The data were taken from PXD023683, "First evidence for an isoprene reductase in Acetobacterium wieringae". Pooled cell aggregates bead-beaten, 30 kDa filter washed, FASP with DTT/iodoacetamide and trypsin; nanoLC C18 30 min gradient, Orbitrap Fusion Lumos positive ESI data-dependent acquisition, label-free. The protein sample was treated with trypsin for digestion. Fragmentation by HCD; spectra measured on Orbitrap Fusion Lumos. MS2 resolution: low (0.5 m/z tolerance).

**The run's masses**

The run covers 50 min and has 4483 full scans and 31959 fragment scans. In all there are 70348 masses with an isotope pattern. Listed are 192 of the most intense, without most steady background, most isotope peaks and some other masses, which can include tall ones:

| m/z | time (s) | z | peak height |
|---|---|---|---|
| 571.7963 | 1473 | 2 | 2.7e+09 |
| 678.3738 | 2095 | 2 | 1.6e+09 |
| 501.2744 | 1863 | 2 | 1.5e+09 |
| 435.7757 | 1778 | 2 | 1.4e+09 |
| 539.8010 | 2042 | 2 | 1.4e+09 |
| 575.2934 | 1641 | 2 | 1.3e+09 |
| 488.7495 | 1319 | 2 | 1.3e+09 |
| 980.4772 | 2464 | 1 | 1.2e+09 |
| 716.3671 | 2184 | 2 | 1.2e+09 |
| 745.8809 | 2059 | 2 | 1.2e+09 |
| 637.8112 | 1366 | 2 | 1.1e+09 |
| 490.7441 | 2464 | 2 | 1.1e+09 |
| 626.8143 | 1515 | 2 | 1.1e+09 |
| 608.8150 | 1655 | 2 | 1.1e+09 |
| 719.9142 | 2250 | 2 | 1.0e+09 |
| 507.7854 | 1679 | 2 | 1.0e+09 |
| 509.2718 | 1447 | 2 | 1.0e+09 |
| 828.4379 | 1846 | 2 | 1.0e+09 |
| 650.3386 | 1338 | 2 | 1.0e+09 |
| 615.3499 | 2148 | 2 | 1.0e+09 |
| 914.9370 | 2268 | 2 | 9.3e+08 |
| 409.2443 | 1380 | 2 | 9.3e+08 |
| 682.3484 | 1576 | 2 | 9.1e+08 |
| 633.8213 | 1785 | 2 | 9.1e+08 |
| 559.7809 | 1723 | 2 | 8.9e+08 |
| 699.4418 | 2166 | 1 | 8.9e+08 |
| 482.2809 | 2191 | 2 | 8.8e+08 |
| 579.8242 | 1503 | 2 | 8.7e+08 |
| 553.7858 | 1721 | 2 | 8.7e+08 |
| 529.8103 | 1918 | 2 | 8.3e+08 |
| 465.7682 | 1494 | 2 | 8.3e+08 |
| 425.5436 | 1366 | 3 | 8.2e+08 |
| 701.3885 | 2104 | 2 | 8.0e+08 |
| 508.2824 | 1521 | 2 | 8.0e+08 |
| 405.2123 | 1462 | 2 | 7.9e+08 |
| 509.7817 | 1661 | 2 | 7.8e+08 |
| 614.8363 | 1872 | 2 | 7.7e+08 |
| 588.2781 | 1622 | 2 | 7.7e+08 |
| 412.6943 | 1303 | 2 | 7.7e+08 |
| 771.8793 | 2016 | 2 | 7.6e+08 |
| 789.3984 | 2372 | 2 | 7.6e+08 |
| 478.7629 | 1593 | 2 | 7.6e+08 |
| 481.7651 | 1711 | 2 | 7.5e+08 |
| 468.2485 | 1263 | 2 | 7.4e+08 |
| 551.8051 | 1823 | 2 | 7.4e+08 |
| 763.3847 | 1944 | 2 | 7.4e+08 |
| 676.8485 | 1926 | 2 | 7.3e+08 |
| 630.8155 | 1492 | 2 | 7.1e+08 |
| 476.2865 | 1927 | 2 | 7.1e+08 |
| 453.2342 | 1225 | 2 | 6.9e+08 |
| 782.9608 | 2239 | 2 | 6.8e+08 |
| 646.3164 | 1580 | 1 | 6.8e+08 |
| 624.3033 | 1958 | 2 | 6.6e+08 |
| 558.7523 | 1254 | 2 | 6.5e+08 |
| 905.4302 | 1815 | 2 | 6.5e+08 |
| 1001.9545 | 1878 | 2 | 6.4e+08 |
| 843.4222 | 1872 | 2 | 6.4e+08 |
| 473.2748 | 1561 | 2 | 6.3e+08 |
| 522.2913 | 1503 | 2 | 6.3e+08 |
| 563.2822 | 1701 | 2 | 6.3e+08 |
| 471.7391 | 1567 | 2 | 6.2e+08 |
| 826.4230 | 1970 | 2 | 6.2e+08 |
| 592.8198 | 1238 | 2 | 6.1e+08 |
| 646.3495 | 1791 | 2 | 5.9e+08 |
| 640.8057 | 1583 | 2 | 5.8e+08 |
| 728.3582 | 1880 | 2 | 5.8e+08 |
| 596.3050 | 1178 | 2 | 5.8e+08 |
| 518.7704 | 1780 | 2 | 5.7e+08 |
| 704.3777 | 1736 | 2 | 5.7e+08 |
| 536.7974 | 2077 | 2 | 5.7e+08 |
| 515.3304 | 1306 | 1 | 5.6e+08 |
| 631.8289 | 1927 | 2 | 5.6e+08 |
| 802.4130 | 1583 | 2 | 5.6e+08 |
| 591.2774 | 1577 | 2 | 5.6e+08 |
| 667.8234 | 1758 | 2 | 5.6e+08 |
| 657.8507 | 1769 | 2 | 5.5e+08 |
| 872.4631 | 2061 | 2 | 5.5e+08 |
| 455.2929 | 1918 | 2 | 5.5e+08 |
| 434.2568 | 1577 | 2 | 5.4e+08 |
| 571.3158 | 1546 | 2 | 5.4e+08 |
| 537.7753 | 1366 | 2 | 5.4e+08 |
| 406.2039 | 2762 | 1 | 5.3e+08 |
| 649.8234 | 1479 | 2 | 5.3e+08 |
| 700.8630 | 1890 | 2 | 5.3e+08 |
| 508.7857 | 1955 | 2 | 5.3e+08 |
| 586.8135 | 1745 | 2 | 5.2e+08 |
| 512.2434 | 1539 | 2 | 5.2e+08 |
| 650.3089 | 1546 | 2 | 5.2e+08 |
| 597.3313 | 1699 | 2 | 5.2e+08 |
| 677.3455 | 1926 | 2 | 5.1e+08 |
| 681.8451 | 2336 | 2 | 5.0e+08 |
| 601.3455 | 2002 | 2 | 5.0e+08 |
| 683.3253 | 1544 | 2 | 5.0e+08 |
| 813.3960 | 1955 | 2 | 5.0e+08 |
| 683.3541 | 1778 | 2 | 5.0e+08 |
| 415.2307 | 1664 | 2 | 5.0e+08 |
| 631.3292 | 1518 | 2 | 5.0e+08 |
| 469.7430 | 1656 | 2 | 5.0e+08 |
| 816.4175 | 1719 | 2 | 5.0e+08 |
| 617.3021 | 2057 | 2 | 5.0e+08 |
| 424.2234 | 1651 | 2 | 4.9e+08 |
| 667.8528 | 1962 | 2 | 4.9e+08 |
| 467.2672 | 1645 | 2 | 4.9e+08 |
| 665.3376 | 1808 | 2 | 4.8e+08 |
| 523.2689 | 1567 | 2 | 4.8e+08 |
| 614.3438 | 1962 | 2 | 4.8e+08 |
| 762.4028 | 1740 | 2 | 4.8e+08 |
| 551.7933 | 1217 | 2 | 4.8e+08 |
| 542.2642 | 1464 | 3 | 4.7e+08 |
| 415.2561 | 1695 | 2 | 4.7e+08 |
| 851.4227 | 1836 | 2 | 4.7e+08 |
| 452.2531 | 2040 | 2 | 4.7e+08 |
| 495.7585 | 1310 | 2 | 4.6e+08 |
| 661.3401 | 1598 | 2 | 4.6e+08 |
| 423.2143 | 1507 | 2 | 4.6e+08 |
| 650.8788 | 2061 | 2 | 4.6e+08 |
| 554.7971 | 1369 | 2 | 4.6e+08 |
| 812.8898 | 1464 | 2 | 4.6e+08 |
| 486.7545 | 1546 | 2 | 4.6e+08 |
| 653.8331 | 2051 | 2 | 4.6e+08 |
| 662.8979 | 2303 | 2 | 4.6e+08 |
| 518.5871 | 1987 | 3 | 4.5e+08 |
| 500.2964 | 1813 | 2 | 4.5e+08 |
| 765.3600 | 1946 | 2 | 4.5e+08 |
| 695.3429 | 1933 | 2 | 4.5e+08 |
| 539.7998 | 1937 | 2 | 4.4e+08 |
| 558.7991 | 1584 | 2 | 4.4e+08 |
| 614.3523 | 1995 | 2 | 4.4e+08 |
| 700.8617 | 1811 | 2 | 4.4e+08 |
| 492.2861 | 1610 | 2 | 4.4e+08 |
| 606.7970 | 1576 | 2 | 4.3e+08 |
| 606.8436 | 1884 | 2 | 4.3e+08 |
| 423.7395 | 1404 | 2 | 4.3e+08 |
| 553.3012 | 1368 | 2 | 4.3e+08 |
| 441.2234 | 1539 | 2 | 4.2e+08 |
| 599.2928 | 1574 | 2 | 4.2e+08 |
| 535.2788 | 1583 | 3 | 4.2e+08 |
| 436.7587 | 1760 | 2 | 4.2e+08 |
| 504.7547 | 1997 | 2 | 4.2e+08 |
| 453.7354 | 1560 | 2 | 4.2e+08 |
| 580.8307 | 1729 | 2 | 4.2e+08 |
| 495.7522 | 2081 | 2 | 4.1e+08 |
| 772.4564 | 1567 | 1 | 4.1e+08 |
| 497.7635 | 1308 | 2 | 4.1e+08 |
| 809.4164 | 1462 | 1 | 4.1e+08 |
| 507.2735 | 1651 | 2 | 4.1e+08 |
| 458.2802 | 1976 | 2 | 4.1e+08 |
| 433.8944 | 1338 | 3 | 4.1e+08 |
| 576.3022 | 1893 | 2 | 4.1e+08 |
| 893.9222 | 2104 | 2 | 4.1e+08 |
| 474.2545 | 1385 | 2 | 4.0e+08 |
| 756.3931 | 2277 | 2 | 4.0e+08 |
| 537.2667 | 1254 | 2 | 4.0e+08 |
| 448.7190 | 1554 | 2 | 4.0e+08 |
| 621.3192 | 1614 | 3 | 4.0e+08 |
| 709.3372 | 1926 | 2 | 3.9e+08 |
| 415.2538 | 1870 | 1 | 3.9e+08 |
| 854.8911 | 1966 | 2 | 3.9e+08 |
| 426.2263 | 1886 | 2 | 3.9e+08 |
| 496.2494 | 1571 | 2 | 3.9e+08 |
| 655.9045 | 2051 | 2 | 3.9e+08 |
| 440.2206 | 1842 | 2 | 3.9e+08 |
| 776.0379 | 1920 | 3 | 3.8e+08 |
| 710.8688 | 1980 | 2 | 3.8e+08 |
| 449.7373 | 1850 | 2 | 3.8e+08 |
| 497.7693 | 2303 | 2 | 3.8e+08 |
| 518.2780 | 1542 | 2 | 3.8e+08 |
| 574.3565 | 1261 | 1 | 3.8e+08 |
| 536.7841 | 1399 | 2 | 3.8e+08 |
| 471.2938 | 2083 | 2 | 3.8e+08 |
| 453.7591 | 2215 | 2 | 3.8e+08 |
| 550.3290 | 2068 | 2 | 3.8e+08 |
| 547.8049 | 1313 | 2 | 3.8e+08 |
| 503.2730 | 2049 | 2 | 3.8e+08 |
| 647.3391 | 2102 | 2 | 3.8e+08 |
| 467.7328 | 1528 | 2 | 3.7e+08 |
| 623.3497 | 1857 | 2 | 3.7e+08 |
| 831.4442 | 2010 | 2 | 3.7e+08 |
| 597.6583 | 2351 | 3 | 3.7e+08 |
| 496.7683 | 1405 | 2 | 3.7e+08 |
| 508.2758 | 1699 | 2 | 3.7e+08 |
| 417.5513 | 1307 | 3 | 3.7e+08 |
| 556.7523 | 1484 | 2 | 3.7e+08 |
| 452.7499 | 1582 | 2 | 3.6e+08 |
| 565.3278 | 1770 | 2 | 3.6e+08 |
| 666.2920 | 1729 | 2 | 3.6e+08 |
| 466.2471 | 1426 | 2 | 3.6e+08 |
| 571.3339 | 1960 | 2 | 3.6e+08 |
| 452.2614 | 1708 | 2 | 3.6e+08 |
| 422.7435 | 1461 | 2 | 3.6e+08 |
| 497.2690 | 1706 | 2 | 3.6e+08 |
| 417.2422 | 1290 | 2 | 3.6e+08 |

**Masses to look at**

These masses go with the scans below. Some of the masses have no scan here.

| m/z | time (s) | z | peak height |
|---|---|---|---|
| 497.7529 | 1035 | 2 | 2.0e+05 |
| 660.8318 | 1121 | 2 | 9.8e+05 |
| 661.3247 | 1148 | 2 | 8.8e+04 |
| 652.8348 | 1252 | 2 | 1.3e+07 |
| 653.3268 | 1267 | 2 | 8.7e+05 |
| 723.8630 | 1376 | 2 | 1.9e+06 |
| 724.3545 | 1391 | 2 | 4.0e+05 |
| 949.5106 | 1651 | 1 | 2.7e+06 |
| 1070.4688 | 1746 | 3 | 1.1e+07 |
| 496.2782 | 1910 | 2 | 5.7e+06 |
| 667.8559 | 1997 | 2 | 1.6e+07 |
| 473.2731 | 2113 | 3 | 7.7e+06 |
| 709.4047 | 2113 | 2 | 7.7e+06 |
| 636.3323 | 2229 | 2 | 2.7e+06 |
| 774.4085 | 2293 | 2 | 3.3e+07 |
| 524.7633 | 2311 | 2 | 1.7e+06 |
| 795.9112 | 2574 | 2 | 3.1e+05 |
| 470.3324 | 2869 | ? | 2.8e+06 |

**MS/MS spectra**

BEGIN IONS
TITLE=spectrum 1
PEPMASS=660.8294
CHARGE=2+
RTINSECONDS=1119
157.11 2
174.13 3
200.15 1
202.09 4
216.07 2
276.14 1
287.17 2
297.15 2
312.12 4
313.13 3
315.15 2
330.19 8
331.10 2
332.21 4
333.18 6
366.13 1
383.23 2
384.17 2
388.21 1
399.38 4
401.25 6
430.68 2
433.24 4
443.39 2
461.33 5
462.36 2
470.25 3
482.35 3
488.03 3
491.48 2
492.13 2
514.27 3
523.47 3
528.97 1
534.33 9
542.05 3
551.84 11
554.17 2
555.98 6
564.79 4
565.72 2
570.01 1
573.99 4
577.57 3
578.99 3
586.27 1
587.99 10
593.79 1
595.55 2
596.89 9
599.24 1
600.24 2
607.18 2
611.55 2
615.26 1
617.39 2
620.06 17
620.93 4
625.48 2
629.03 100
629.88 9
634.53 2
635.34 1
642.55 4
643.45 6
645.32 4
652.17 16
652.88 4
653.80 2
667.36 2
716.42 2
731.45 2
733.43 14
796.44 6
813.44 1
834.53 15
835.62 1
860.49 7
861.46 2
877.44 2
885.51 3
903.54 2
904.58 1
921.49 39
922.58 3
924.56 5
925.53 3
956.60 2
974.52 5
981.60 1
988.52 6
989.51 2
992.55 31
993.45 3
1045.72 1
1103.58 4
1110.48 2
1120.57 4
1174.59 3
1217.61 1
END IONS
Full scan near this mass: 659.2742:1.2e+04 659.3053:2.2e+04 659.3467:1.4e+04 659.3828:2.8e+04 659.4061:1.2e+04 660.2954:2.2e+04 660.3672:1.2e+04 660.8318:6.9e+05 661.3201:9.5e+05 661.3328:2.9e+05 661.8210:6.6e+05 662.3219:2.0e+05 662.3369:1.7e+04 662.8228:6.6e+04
Peaks accounted for:
| m/z | ion |
|---|---|
| 333.18 | y3 +GEK |
| 461.33 | y4 +K |
| 399.38 | b3 +RIE |
| 470.25 | b4 +A |
| 617.39 | b5 +M(+15.99) |
| 860.49 | b7 +NE |
| 988.52 | b8 +K |
| 1174.59 | b10 +GE |
| 587.99 | b10²⁺ |
| 315.15 | y3-H2O |
| 834.53 | y7-NH3 |
| 652.17 | parent-H2O²⁺ |
| 462.36 | y4 iso1 |
| 835.62 | y7-NH3 iso1 |
| 861.46 | b7 iso1 |
| 989.51 | b8 iso1 |
Candidate sequences:
1) RIEAM(+15.99)NEKGEK [highly likely]

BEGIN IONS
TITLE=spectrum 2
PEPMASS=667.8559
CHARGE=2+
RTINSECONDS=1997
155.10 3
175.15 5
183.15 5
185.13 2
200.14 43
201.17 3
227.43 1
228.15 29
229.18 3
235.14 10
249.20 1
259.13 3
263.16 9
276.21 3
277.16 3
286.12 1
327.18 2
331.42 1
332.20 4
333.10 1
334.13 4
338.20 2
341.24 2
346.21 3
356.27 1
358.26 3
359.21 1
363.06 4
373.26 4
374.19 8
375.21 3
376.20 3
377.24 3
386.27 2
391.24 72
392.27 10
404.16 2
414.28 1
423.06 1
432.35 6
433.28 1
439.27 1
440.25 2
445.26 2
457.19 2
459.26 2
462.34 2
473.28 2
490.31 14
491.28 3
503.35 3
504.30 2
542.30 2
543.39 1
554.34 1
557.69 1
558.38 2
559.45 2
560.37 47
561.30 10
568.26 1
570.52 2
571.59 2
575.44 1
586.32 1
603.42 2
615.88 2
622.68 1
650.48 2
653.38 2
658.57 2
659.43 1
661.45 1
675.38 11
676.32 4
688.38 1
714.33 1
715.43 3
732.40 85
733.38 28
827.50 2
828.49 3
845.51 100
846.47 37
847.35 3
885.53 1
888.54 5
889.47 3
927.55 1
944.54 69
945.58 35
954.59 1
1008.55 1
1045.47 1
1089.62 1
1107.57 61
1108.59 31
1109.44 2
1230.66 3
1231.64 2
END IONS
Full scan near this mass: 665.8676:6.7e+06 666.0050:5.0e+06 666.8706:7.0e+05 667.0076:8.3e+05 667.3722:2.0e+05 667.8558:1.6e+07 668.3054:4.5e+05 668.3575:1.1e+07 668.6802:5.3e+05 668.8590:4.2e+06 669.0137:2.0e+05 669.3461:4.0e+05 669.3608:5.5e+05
Peaks accounted for:
| m/z | ion |
|---|---|
| 175.15 | y1 +R |
| 276.21 | y2 +T |
| 432.35 | y4 +GV |
| 503.35 | y5 +A |
| 560.37 | y6 +G |
| 675.38 | y7 +D |
| 732.40 | y8 +G |
| 845.51 | y9 +L |
| 944.54 | y10 +V |
| 1107.57 | y11 +Y |
| 228.15 | b2 +NL |
| 391.24 | b3 +Y |
| 490.31 | b4 +V |
| 259.13 | y2-NH3 |
| 358.26 | y3-NH3 |
| 715.43 | y8-NH3 |
| 827.50 | y9-H2O |
| 828.49 | y9-NH3 |
| 373.26 | b3-H2O |
| 374.19 | b3-NH3 |
| 473.28 | b4-NH3 |
| 200.14 | a2 |
| 462.34 | a4 |
| 392.27 | b3 iso1 |
| 433.28 | y4 iso1 |
| 491.28 | b4 iso1 |
| 561.30 | y6 iso1 |
| 676.32 | y7 iso1 |
| 733.38 | y8 iso1 |
| 846.47 | y9 iso1 |
| 945.58 | y10 iso1 |
| 1108.59 | y11 iso1 |
Candidate sequences:
1) NLYVLGDGAGVTR [almost certain]

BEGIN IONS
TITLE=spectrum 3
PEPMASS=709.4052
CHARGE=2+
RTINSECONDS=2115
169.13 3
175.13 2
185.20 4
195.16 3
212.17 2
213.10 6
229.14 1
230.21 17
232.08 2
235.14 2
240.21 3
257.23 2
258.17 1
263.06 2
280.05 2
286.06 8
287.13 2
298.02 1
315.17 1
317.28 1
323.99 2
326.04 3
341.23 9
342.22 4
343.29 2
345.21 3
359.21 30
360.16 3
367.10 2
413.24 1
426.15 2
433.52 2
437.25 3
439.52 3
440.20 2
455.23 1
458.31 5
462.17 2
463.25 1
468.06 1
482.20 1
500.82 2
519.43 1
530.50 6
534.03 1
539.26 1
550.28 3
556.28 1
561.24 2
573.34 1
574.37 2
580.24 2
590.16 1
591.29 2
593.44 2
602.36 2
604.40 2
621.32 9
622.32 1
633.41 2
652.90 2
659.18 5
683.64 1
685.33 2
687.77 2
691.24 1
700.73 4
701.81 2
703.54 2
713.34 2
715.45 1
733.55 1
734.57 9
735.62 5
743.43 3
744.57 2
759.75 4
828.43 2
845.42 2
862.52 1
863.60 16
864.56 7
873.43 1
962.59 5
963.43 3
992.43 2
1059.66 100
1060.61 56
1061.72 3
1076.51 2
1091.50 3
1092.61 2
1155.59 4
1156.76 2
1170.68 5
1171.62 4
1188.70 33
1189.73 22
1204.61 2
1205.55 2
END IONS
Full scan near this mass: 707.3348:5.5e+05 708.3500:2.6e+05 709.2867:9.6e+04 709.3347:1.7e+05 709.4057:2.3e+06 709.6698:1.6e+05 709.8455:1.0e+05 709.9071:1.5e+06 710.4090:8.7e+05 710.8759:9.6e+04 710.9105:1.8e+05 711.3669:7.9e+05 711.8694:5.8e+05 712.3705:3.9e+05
Peaks accounted for:
| m/z | ion |
|---|---|
| 175.13 | y1 +R |
| 345.21 | y3 +LG |
| 458.31 | y4 +L |
| 621.32 | y5 +Y |
| 734.57 | y6 +L |
| 863.60 | y7 +E |
| 962.59 | y8 +V |
| 1059.66 | y9 +P |
| 530.50 | y9²⁺ |
| 1188.70 | y10 +E |
| 230.21 | b2 +TK |
| 359.21 | b3 +E |
| 604.40 | y5-NH3 |
| 1170.68 | y10-H2O |
| 212.17 | b2-H2O |
| 213.10 | b2-NH3 |
| 341.23 | b3-H2O |
| 360.16 | b3 iso1 |
| 622.32 | y5 iso1 |
| 735.62 | y6 iso1 |
| 864.56 | y7 iso1 |
| 963.43 | y8 iso1 |
| 1060.61 | y9 iso1 |
| 1189.73 | y10 iso1 |
Candidate sequences:
1) TKEPVELYLLGR [almost certain]

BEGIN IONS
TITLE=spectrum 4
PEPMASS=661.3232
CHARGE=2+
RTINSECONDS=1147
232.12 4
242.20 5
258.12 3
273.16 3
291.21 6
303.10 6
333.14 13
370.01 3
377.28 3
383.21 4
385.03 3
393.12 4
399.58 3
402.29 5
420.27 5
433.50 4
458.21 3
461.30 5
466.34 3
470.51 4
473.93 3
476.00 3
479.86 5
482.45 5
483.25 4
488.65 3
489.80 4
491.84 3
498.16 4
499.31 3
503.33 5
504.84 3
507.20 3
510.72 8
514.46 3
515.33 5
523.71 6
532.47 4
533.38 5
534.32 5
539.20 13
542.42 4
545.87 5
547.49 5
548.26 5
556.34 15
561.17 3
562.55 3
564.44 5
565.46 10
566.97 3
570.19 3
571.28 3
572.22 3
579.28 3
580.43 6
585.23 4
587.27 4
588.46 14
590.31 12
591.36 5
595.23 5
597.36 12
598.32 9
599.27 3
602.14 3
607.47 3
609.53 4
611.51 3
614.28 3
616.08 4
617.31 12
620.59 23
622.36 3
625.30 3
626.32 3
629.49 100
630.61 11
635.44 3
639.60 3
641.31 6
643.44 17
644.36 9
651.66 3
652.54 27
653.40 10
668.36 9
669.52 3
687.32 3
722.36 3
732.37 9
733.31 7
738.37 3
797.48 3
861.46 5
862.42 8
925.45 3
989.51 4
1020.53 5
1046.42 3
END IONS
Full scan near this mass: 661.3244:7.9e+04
Against scan 1, the neutral mass is about 0.99 Da heavier. Shared peaks include scan 1's b5, b10²⁺, y3 and y4.
Peaks accounted for:
| m/z | ion |
|---|---|
| 333.14 | y3 +GEK |
| 461.30 | y4 +K |
| 590.31 | y5 +E |
| 617.31 | b5 |
| 732.37 | b6 +N(+0.98) |
| 861.46 | b7 +E |
| 989.51 | b8 +K |
| 1046.42 | b9 +G |
| 588.46 | b10²⁺ +E |
| 687.32 | y6-H2O |
| 242.20 | a2 |
| 652.54 | parent-H2O²⁺ |
| 591.36 | y5 iso1 |
Candidate sequences:
1) RIEAM(+15.99)N(+0.98)EKGEK [almost certain]

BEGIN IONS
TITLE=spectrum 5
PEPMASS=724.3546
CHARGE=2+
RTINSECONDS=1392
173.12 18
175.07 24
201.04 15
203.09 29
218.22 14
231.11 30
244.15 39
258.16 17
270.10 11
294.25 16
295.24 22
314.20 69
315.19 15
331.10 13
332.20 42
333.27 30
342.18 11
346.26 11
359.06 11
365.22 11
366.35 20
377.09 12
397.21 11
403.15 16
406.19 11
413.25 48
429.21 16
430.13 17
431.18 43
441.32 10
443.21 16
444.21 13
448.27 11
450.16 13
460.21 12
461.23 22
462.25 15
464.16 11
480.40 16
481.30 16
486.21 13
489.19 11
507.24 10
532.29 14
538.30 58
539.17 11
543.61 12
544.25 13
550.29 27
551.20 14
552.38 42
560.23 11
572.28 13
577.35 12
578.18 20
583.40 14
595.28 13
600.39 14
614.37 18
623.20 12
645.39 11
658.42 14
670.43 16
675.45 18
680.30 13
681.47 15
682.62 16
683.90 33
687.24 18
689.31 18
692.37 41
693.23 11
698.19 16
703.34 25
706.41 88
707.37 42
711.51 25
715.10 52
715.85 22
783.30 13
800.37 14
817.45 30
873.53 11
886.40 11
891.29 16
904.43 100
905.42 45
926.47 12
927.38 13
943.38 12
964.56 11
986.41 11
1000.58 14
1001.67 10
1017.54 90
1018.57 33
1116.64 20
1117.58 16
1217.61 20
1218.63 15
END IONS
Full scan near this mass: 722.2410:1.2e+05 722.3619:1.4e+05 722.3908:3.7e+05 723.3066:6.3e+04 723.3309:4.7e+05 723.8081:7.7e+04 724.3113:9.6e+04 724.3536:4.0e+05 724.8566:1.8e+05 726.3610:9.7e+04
Peaks accounted for:
| m/z | ion |
|---|---|
| 218.22 | y2 +AK |
| 461.23 | y4 +QN(+0.98) |
| 703.34 | y6 +NQ |
| 817.45 | y7 +N |
| 904.43 | y8 +S |
| 1017.54 | y9 +I |
| 1116.64 | y10 +V |
| 1217.61 | y11 +T |
| 231.11 | b2 +TE |
| 332.20 | b3 +T |
| 431.18 | b4 +V |
| 544.25 | b5 +I |
| 443.21 | y4-H2O |
| 572.28 | y5-NH3 |
| 800.37 | y7-NH3 |
| 886.40 | y8-H2O |
| 314.20 | b3-H2O |
| 413.25 | b4-H2O |
| 203.09 | a2 |
| 715.10 | parent-H2O²⁺ |
| 905.42 | y8 iso1 |
| 1018.57 | y9 iso1 |
| 1117.58 | y10 iso1 |
| 1218.63 | y11 iso1 |
Candidate sequences:
1) TETVISNNQQN(+0.98)AK [almost certain]

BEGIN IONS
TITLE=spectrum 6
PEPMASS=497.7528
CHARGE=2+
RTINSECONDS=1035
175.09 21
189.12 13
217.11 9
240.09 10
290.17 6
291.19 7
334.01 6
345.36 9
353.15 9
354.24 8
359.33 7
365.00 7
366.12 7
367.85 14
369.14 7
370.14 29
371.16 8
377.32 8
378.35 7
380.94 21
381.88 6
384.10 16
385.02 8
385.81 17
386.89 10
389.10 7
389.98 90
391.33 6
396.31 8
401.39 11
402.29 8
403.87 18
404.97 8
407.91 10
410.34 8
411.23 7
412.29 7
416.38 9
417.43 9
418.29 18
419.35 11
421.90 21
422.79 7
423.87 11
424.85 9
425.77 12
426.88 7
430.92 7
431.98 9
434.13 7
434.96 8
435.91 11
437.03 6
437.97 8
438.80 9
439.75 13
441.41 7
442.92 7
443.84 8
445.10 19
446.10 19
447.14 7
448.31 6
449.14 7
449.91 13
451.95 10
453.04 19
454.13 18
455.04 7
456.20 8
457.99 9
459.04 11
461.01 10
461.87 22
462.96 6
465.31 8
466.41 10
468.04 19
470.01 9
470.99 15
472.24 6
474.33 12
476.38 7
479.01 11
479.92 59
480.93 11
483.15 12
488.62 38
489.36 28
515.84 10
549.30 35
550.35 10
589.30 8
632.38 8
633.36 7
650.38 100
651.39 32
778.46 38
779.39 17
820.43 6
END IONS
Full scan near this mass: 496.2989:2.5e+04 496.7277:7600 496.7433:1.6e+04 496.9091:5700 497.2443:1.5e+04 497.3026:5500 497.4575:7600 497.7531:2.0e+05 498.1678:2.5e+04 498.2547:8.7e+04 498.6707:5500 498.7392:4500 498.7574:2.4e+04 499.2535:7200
Peaks accounted for:
| m/z | ion |
|---|---|
| 175.09 | y1 +R |
| 290.17 | y2 +D |
| 418.29 | y3 +K |
| 549.30 | y4 +M |
| 650.38 | y5 +T |
| 778.46 | y6 +K |
| 389.98 | y6²⁺ |
| 217.11 | b2 +SE |
| 820.43 | b7 |
| 632.38 | y5-H2O |
| 189.12 | a2 |
| 488.62 | parent-H2O²⁺ |
| 550.35 | y4 iso1 |
| 651.39 | y5 iso1 |
| 779.39 | y6 iso1 |
Candidate sequences:
1) SEKTMKDR [almost certain]

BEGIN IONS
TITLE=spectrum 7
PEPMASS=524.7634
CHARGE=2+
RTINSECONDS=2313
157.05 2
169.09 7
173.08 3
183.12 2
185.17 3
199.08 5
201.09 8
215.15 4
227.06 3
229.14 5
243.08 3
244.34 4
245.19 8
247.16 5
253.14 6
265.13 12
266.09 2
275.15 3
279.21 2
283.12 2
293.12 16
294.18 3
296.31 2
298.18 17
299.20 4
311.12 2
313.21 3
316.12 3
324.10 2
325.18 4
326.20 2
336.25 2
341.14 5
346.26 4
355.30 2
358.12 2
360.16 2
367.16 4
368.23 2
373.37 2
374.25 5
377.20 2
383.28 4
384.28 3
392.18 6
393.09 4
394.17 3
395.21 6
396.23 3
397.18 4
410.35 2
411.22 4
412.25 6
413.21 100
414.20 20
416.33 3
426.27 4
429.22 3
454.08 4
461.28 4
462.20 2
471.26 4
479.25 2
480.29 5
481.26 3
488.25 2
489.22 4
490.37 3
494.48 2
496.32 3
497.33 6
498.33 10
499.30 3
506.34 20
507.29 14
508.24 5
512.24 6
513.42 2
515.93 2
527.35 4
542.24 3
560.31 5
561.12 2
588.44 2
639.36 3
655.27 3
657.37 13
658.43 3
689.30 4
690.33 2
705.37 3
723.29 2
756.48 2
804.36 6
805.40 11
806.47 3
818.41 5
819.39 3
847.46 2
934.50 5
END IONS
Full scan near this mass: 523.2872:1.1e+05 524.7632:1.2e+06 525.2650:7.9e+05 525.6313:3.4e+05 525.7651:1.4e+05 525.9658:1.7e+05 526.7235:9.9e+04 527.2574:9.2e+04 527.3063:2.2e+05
Peaks accounted for:
| m/z | ion |
|---|---|
| 245.19 | y2 +LL |
| 360.16 | y3 +D |
| 657.37 | y6 +PAE |
| 756.48 | y7 +V |
| 293.12 | b2 +EY |
| 392.18 | b3 +V |
| 689.30 | b6 +PAE |
| 804.36 | b7 +D |
| 639.36 | y6-H2O |
| 275.15 | b2-H2O |
| 374.25 | b3-H2O |
| 265.13 | a2 |
| 658.43 | y6 iso1 |
| 690.33 | b6 iso1 |
Candidate sequences:
1) EYVPAEDLL [highly likely]

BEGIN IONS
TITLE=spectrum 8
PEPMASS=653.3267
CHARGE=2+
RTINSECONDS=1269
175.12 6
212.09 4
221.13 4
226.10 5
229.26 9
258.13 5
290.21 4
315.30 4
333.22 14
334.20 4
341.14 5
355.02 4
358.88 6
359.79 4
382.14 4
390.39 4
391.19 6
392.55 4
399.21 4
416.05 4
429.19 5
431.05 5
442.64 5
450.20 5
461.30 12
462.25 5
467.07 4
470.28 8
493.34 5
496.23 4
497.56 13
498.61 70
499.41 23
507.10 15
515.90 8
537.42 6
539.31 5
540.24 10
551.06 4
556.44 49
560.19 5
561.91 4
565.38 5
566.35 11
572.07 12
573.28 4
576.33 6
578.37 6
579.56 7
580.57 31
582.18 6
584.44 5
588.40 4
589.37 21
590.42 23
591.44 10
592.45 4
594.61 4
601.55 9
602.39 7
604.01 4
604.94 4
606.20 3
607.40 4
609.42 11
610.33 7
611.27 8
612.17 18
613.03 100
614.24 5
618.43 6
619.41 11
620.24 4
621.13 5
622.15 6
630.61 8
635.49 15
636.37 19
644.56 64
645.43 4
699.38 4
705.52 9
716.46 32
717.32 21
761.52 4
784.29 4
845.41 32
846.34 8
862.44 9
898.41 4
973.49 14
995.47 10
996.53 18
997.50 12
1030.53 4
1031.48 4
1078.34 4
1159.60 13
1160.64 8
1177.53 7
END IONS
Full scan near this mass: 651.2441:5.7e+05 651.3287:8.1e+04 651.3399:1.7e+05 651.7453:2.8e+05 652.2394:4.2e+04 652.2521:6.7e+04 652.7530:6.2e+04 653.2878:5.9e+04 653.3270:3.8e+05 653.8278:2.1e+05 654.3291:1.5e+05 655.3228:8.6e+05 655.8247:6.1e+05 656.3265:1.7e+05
Compared with scan 4, the neutral mass is about 15.99 Da lighter. The peaks in common include scan 4's y3, y4 and y5. Shifted by that mass, divided by the ion's charge: that scan's b6 to 716.46, b7 to 845.41, b8 to 973.49, b9 to 1030.53, b10²⁺ to 580.57.
Peaks accounted for:
| m/z | ion |
|---|---|
| 333.22 | y3 +GEK |
| 461.30 | y4 +K |
| 590.42 | y5 +E |
| 705.52 | y6 +N(+0.98) |
| 399.21 | b3 +RIE |
| 470.28 | b4 +A |
| 716.46 | b6 +MN(+0.98) |
| 845.41 | b7 +E |
| 973.49 | b8 +K |
| 1030.53 | b9 +G |
| 1159.60 | b10 +E |
| 580.57 | b10²⁺ |
| 315.30 | y3-H2O |
| 566.35 | y10-H2O²⁺ |
| 699.38 | b6-NH3 |
| 644.56 | parent-H2O²⁺ |
| 591.44 | y5 iso1 |
| 846.34 | b7 iso1 |
| 1160.64 | b10 iso1 |
Candidate sequences:
1) RIEAMN(+0.98)EKGEK [almost certain]

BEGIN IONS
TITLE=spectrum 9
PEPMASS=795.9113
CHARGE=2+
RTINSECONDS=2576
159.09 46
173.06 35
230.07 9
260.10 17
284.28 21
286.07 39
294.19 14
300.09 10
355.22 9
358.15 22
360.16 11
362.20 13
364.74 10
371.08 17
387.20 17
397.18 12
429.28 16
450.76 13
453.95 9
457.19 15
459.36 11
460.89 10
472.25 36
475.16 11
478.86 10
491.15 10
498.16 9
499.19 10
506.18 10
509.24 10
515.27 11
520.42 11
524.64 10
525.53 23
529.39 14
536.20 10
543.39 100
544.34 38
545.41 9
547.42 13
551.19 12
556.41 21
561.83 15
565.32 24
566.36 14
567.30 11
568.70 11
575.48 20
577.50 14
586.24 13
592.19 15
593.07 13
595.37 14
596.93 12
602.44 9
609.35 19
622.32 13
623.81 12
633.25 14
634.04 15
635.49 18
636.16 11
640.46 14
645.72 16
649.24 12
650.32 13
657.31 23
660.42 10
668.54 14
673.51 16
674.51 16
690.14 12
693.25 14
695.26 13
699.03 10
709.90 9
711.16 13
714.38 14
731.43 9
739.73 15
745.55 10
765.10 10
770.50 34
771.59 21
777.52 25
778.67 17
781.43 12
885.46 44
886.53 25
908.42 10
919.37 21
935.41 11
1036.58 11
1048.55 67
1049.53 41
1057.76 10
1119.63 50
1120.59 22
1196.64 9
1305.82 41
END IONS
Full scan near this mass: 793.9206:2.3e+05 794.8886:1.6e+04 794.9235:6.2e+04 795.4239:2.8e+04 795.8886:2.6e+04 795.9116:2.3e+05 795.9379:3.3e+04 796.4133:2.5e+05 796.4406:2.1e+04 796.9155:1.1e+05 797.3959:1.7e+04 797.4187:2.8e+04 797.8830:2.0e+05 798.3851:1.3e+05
Peaks accounted for:
| m/z | ion |
|---|---|
| 260.10 | y2 +IK |
| 543.39 | y5 +PSV |
| 657.31 | y6 +N |
| 770.50 | y7 +L |
| 885.46 | y8 +D |
| 1048.55 | y9 +Y |
| 1119.63 | y10 +A |
| 1305.82 | y11 +W |
| 709.90 | y12²⁺ +I |
| 173.06 | b1 +(+43.01)-E |
| 286.07 | b2 +I |
| 472.25 | b3 +W |
| 429.28 | y4-NH3 |
| 515.27 | a4 |
| 159.09 | immonium W |
| 544.34 | y5 iso1 |
| 771.59 | y7 iso1 |
| 886.53 | y8 iso1 |
| 1049.53 | y9 iso1 |
| 1120.59 | y10 iso1 |
Candidate sequences:
1) (+43.01)-EIWAYDLNPSVIK [highly likely]

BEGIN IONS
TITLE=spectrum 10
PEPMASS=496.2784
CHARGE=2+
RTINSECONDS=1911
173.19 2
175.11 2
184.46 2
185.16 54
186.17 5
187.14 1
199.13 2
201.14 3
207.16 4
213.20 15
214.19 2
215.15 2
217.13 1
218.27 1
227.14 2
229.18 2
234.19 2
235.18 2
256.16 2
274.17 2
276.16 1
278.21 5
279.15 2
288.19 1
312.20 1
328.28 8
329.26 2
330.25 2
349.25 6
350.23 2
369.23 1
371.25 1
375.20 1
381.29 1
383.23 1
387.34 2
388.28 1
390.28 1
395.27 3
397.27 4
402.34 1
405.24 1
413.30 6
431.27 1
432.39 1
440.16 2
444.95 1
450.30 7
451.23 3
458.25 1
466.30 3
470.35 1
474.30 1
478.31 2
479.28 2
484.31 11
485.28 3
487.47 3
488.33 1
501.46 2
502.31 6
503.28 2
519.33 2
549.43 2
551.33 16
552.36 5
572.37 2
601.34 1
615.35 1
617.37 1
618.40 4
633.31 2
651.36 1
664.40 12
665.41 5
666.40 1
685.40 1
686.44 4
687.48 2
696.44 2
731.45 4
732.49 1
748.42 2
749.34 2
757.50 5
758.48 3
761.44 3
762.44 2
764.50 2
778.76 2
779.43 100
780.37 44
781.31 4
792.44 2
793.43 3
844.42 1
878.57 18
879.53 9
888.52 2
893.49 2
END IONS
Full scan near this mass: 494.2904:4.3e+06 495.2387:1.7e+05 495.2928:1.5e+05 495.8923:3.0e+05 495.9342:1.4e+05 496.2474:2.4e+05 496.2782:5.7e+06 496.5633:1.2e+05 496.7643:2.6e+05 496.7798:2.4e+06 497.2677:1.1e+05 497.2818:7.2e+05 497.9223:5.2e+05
Peaks accounted for:
| m/z | ion |
|---|---|
| 278.21 | y2 +MK |
| 349.25 | y3 +A |
| 450.30 | y4 +T |
| 551.33 | y5 +T |
| 664.40 | y6 +I |
| 779.43 | y7 +D |
| 878.57 | y8 +V |
| 213.20 | b2 +LV |
| 328.28 | b3 +D |
| 761.44 | y7-H2O |
| 696.44 | b7-H2O |
| 185.16 | a2 |
| 413.30 | a4 |
| 686.44 | a7 |
| 487.47 | parent-H2O²⁺ |
| 350.23 | y3 iso1 |
| 451.23 | y4 iso1 |
| 552.36 | y5 iso1 |
| 665.41 | y6 iso1 |
| 780.37 | y7 iso1 |
| 879.53 | y8 iso1 |
Candidate sequences:
1) LVDITTAMK [almost certain]

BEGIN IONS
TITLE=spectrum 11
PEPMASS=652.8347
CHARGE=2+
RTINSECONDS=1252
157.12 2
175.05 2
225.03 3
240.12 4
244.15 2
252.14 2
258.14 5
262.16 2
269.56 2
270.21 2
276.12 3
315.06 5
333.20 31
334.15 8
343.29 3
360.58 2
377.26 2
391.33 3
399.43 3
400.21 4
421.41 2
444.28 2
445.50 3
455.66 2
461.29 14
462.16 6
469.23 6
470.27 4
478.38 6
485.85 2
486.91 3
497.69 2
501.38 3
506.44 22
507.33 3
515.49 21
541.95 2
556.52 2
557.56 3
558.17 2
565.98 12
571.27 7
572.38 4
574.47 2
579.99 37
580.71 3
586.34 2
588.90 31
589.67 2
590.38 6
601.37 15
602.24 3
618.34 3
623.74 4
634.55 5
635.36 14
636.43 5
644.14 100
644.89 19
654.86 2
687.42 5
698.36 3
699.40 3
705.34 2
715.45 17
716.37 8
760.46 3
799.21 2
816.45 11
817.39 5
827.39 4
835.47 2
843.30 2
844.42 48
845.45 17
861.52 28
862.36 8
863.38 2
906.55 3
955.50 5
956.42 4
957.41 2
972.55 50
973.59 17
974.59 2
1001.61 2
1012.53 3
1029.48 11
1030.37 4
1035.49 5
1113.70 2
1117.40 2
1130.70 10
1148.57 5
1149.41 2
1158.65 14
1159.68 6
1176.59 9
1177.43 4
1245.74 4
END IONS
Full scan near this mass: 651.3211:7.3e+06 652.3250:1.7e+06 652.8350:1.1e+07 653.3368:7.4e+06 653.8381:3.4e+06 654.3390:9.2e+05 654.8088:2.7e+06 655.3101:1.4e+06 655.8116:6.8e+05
Compared with scan 8, this peptide measures about 0.98 Da lighter. Recurring here: that scan's y3, y4 and y5.
Peaks accounted for:
| m/z | ion |
|---|---|
| 276.12 | y2 +EK |
| 333.20 | y3 +G |
| 461.29 | y4 +K |
| 590.38 | y5 +E |
| 835.47 | y7 +MN |
| 906.55 | y8 +A |
| 1035.49 | y9 +E |
| 1148.57 | y10 +I |
| 270.21 | b2 +RI |
| 601.37 | b5 +EAM |
| 715.45 | b6 +N |
| 844.42 | b7 +E |
| 972.55 | b8 +K |
| 1029.48 | b9 +G |
| 515.49 | b9²⁺ |
| 1158.65 | b10 +E |
| 579.99 | b10²⁺ |
| 258.14 | y2-H2O |
| 444.28 | y4-NH3 |
| 565.98 | y10-H2O²⁺ |
| 698.36 | b6-NH3 |
| 827.39 | b7-NH3 |
| 955.50 | b8-NH3 |
| 1012.53 | b9-NH3 |
| 506.44 | b9-H2O²⁺ |
| 816.45 | a7 |
| 1130.70 | a10 or y10-H2O |
| 644.14 | parent-H2O²⁺ |
| 462.16 | y4 iso1 |
| 602.24 | b5 iso1 |
| 716.37 | b6 iso1 |
| 845.45 | b7 iso1 |
| 973.59 | b8 iso1 |
| 1030.37 | b9 iso1 |
| 1149.41 | y10 iso1 |
| 1159.68 | b10 iso1 |
Candidate sequences:
1) RIEAMNEKGEK [almost certain]

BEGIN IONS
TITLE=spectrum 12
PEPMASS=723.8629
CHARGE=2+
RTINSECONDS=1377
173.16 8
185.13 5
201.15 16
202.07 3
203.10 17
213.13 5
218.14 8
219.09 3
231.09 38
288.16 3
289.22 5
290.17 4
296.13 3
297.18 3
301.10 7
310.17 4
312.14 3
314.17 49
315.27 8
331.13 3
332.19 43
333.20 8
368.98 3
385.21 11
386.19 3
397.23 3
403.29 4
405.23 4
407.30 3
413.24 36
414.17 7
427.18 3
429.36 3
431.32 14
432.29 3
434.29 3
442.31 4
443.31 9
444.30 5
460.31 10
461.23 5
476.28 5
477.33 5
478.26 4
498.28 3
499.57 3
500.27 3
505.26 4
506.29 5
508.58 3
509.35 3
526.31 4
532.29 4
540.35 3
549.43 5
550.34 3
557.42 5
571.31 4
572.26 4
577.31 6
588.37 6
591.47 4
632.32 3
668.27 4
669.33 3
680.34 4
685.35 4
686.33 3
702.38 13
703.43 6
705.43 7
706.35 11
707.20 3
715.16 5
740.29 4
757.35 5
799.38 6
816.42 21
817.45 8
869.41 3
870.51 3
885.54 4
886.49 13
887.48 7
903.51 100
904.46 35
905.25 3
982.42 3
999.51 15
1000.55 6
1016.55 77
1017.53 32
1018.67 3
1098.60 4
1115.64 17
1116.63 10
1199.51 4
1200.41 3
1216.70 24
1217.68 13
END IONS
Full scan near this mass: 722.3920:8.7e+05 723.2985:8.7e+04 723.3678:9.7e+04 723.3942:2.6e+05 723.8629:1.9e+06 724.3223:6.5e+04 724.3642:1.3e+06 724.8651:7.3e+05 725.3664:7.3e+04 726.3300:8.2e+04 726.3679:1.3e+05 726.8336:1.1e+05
Relative to scan 5, the neutral mass is about 0.98 Da lighter. Recurring here: that scan's b2, b4 and y2.
Peaks accounted for:
| m/z | ion |
|---|---|
| 218.14 | y2 +AK |
| 460.31 | y4 +QN |
| 588.37 | y5 +Q |
| 702.38 | y6 +N |
| 816.42 | y7 +N |
| 903.51 | y8 +S |
| 1016.55 | y9 +I |
| 1115.64 | y10 +V |
| 1216.70 | y11 +T |
| 231.09 | b2 +TE |
| 431.32 | b4 +TV |
| 201.15 | y2-NH3 |
| 442.31 | y4-H2O |
| 571.31 | y5-NH3 |
| 685.35 | y6-NH3 |
| 799.38 | y7-NH3 |
| 885.54 | y8-H2O |
| 886.49 | y8-NH3 |
| 999.51 | y9-NH3 |
| 213.13 | b2-H2O |
| 413.24 | b4-H2O |
| 526.31 | b5-H2O |
| 203.10 | a2 |
| 403.29 | a4 |
| 314.17 | b3-H2O or y3-H2O |
| 332.19 | b3 or y3 |
| 443.31 | y4-NH3 or y8-H2O²⁺ |
| 414.17 | b4-H2O iso1 |
| 432.29 | b4 iso1 |
| 703.43 | y6 iso1 |
| 817.45 | y7 iso1 |
| 887.48 | y8-NH3 iso1 |
| 904.46 | y8 iso1 |
| 1000.55 | y9-NH3 iso1 |
| 1017.53 | y9 iso1 |
| 1116.63 | y10 iso1 |
| 1217.68 | y11 iso1 |
Candidate sequences:
1) TETVISNNQQNAK [almost certain]

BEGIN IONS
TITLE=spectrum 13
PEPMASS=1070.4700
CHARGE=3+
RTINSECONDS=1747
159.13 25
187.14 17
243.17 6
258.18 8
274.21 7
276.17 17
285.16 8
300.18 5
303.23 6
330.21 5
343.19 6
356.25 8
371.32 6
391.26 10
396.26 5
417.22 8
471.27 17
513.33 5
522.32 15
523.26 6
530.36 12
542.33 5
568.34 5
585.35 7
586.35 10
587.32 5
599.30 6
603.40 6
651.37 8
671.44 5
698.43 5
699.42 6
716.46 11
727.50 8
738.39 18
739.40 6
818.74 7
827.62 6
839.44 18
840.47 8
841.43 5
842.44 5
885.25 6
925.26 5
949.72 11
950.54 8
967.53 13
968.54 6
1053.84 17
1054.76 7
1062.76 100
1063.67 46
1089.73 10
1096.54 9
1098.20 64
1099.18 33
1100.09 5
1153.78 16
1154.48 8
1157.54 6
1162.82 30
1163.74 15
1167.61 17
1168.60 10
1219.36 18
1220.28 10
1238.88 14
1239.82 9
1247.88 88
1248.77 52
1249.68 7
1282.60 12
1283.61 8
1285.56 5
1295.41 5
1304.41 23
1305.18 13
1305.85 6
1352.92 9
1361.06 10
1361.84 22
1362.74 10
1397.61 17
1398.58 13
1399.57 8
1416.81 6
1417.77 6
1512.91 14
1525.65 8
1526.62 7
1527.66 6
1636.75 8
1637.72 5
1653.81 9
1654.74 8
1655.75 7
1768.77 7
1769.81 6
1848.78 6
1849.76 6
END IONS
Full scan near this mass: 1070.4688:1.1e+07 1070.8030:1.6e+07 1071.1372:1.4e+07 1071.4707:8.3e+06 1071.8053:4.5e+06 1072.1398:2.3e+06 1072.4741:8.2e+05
Peaks accounted for:
| m/z | ion |
|---|---|
| 276.17 | y2 +EK |
| 391.26 | y3 +D |
| 522.32 | y4 +M |
| 651.37 | y5 +E |
| 738.39 | y6 +S |
| 839.44 | y7 +T |
| 967.53 | y8 +Q |
| 1096.54 | y9 +E |
| 1167.61 | y10 +A |
| 1282.60 | y11 +D |
| 1397.61 | y12 +D |
| 1525.65 | y13 +K |
| 1653.81 | y14 +Q |
| 827.62 | y14²⁺ |
| 1768.77 | y15 +D |
| 885.25 | y15²⁺ |
| 949.72 | y16²⁺ +E |
| 1062.76 | y18²⁺ +PE |
| 1098.20 | y19²⁺ +A |
| 1162.82 | y20²⁺ +E |
| 1219.36 | y21²⁺ +L |
| 1247.88 | y22²⁺ +G |
| 1304.41 | y23²⁺ +L |
| 1361.06 | y24²⁺ +N |
| 187.14 | b2 +SV |
| 274.21 | b3 +S |
| 603.40 | b6 +SQN |
| 716.46 | b7 +L |
| 258.18 | y2-H2O |
| 1636.75 | y14-NH3 |
| 1153.78 | y20-H2O²⁺ |
| 343.19 | b4-H2O |
| 471.27 | b5-H2O |
| 585.35 | b6-H2O |
| 586.35 | b6-NH3 |
| 698.43 | b7-H2O |
| 159.13 | a2 |
| 523.26 | y4 iso1 |
| 587.32 | b6-NH3 iso1 |
| 739.40 | y6 iso1 |
| 840.47 | y7 iso1 |
| 968.54 | y8 iso1 |
| 1168.60 | y10 iso1 |
| 1283.61 | y11 iso1 |
| 1398.58 | y12 iso1 |
| 1526.62 | y13 iso1 |
| 1637.72 | y14-NH3 iso1 |
| 1654.74 | y14 iso1 |
| 1769.81 | y15 iso1 |
Candidate sequences:
1) SVSSQNLGLEAPEEDQKDDAEQTSEMDEK [almost certain]

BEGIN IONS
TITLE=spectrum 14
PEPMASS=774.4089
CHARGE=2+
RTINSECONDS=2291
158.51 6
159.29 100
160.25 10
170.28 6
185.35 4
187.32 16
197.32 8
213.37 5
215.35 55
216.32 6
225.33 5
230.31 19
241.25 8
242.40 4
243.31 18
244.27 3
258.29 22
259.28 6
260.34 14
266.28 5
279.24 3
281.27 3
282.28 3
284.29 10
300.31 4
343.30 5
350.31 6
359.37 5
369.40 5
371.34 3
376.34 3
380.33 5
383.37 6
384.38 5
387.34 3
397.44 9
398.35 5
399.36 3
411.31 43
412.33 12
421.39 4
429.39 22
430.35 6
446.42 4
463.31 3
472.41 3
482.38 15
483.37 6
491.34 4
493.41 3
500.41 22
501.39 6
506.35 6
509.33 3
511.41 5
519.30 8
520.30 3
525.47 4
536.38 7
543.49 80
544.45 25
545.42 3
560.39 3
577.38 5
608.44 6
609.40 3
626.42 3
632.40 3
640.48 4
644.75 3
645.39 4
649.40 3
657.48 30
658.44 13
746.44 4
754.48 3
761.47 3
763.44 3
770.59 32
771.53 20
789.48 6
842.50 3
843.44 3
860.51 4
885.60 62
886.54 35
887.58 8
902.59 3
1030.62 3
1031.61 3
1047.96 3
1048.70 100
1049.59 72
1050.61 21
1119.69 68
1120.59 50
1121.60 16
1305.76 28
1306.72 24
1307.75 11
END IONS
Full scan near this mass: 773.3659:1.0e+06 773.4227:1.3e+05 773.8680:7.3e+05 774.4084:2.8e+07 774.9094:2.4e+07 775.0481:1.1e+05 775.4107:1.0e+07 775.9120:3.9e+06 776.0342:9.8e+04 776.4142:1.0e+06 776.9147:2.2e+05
Compared with scan 9, this peptide measures about 43.00 Da lighter. The peaks in common include that scan's y2, y5, y6, y7, y8, y9, y10 and y11.
Peaks accounted for:
| m/z | ion |
|---|---|
| 260.34 | y2 +IK |
| 359.37 | y3 +V |
| 446.42 | y4 +S |
| 543.49 | y5 +P |
| 657.48 | y6 +N |
| 770.59 | y7 +L |
| 885.60 | y8 +D |
| 1048.70 | y9 +Y |
| 1119.69 | y10 +A |
| 560.39 | y10²⁺ |
| 1305.76 | y11 +W |
| 500.41 | b4 |
| 525.47 | y5-H2O |
| 640.48 | y6-NH3 |
| 1030.62 | y9-H2O |
| 1031.61 | y9-NH3 |
| 225.33 | b2-H2O |
| 411.31 | b3-H2O |
| 482.38 | b4-H2O |
| 645.39 | b5-H2O |
| 215.35 | a2 |
| 472.41 | a4 |
| 243.31 | b2 or y2-NH3 |
| 429.39 | b3 or y4-NH3 |
| 159.29 | immonium W |
| 412.33 | b3-H2O iso1 |
| 501.39 | b4 iso1 |
| 544.45 | y5 iso1 |
| 658.44 | y6 iso1 |
| 771.53 | y7 iso1 |
| 886.54 | y8 iso1 |
| 1049.59 | y9 iso1 |
| 1120.59 | y10 iso1 |
| 1306.72 | y11 iso1 |
Candidate sequences:
1) EIWAYDLNPSVIK [almost certain]

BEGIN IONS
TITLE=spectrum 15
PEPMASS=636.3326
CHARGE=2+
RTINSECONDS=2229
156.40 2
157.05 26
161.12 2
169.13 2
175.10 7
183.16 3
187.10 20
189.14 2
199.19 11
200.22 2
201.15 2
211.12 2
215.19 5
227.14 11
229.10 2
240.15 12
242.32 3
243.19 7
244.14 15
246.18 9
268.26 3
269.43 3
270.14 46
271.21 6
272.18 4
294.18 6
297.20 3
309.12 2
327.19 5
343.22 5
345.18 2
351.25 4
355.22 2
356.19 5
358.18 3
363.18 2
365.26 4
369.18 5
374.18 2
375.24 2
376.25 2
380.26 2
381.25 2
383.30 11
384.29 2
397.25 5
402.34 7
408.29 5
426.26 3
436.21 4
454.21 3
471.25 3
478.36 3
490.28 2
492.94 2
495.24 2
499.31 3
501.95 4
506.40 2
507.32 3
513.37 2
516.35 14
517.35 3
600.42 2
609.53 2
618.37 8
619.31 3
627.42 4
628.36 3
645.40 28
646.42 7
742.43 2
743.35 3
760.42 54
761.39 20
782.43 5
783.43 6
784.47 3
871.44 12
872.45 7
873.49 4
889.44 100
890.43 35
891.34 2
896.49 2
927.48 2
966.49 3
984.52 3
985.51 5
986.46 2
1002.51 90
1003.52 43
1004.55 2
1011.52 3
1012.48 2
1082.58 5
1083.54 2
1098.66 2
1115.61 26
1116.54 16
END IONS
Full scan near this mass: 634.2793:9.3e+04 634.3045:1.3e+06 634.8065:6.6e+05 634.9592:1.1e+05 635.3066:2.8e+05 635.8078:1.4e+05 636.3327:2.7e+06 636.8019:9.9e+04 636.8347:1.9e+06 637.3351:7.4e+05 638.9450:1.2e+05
Peaks accounted for:
| m/z | ion |
|---|---|
| 175.10 | y1 +R |
| 246.18 | y2 +A |
| 345.18 | y3 +V |
| 402.34 | y4 +G |
| 516.35 | y5 +N |
| 645.40 | y6 +E |
| 760.42 | y7 +D |
| 889.44 | y8 +E |
| 1002.51 | y9 +L |
| 1115.61 | y10 +I |
| 157.05 | b1 +(+43.01)-I |
| 270.14 | b2 +I |
| 383.30 | b3 +L |
| 927.48 | b8 |
| 499.31 | y5-NH3 |
| 742.43 | y7-H2O |
| 743.35 | y7-NH3 |
| 871.44 | y8-H2O |
| 984.52 | y9-H2O |
| 985.51 | y9-NH3 |
| 1098.66 | y10-NH3 |
| 365.26 | b3-H2O |
| 242.32 | a2 |
| 517.35 | y5 iso1 |
| 646.42 | y6 iso1 |
| 761.39 | y7 iso1 |
| 890.43 | y8 iso1 |
| 986.46 | y9-NH3 iso1 |
| 1003.52 | y9 iso1 |
| 1116.54 | y10 iso1 |
Candidate sequences:
1) (+43.01)-IILEDENGVAR [more likely than not]

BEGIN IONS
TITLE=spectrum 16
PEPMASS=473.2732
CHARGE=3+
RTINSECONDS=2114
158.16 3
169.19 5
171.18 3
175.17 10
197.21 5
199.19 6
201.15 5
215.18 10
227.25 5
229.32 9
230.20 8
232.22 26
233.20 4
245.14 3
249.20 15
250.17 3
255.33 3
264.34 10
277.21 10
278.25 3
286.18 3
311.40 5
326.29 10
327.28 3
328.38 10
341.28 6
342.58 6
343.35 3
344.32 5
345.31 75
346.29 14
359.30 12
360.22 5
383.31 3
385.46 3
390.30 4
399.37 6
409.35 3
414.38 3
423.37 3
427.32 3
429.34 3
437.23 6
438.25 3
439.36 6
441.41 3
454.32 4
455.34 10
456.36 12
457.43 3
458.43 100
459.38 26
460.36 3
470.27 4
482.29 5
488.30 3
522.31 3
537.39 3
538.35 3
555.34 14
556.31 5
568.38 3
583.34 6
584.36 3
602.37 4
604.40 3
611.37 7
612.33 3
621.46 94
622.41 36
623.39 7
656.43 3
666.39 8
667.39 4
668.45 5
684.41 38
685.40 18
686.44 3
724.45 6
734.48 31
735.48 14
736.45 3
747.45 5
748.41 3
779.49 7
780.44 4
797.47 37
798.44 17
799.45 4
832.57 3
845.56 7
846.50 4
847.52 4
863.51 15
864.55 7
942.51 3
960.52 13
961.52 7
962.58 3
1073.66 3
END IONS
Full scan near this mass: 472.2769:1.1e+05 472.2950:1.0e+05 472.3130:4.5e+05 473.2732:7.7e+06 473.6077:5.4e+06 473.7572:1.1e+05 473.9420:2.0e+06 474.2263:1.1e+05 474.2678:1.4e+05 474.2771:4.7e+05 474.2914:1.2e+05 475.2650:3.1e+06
Same neutral mass as scan 3, at another charge and at about the same time. The peaks in common include scan 3's b3, y1, y3, y4, y5, y6 and y7.
Peaks accounted for:
| m/z | ion |
|---|---|
| 175.17 | y1 +R |
| 232.22 | y2 +G |
| 345.31 | y3 +L |
| 458.43 | y4 +L |
| 621.46 | y5 +Y |
| 734.48 | y6 +L |
| 863.51 | y7 +E |
| 359.30 | b3 +TKE |
| 456.36 | b4 +P |
| 555.34 | b5 +V |
| 684.41 | b6 +E |
| 797.47 | b7 +L |
| 960.52 | b8 +Y |
| 1073.66 | b9 +L |
| 158.16 | y1-NH3 |
| 215.18 | y2-NH3 |
| 604.40 | y5-NH3 |
| 341.28 | b3-H2O |
| 779.49 | b7-H2O |
| 457.43 | b4 iso1 |
| 459.38 | y4 iso1 |
| 556.31 | b5 iso1 |
| 685.40 | b6 iso1 |
| 735.48 | y6 iso1 |
| 798.44 | b7 iso1 |
| 864.55 | y7 iso1 |
| 961.52 | b8 iso1 |
Candidate sequences:
1) TKEPVELYLLGR [almost certain]

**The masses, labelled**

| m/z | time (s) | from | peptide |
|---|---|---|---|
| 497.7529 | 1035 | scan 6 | SEKTMKDR |
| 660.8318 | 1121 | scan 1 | RIEAM(+15.99)NEKGEK |
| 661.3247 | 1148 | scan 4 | RIEAM(+15.99)N(+0.98)EKGEK |
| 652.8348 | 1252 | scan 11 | RIEAMNEKGEK |
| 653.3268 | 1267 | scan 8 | RIEAMN(+0.98)EKGEK |
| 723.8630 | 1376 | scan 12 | TETVISNNQQNAK |
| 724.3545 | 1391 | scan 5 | TETVISNNQQN(+0.98)AK |
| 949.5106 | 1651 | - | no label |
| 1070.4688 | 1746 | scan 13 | SVSSQNLGLEAPEEDQKDDAEQTSEMDEK |
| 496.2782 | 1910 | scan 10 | LVDITTAMK |
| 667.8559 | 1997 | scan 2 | NLYVLGDGAGVTR |
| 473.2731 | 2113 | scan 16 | TKEPVELYLLGR |
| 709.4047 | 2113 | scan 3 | TKEPVELYLLGR |
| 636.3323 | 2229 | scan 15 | (+43.01)-IILEDENGVAR (uncertain) |
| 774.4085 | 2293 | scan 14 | EIWAYDLNPSVIK |
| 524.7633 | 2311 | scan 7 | EYVPAEDLL |
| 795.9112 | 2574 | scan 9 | (+43.01)-EIWAYDLNPSVIK |
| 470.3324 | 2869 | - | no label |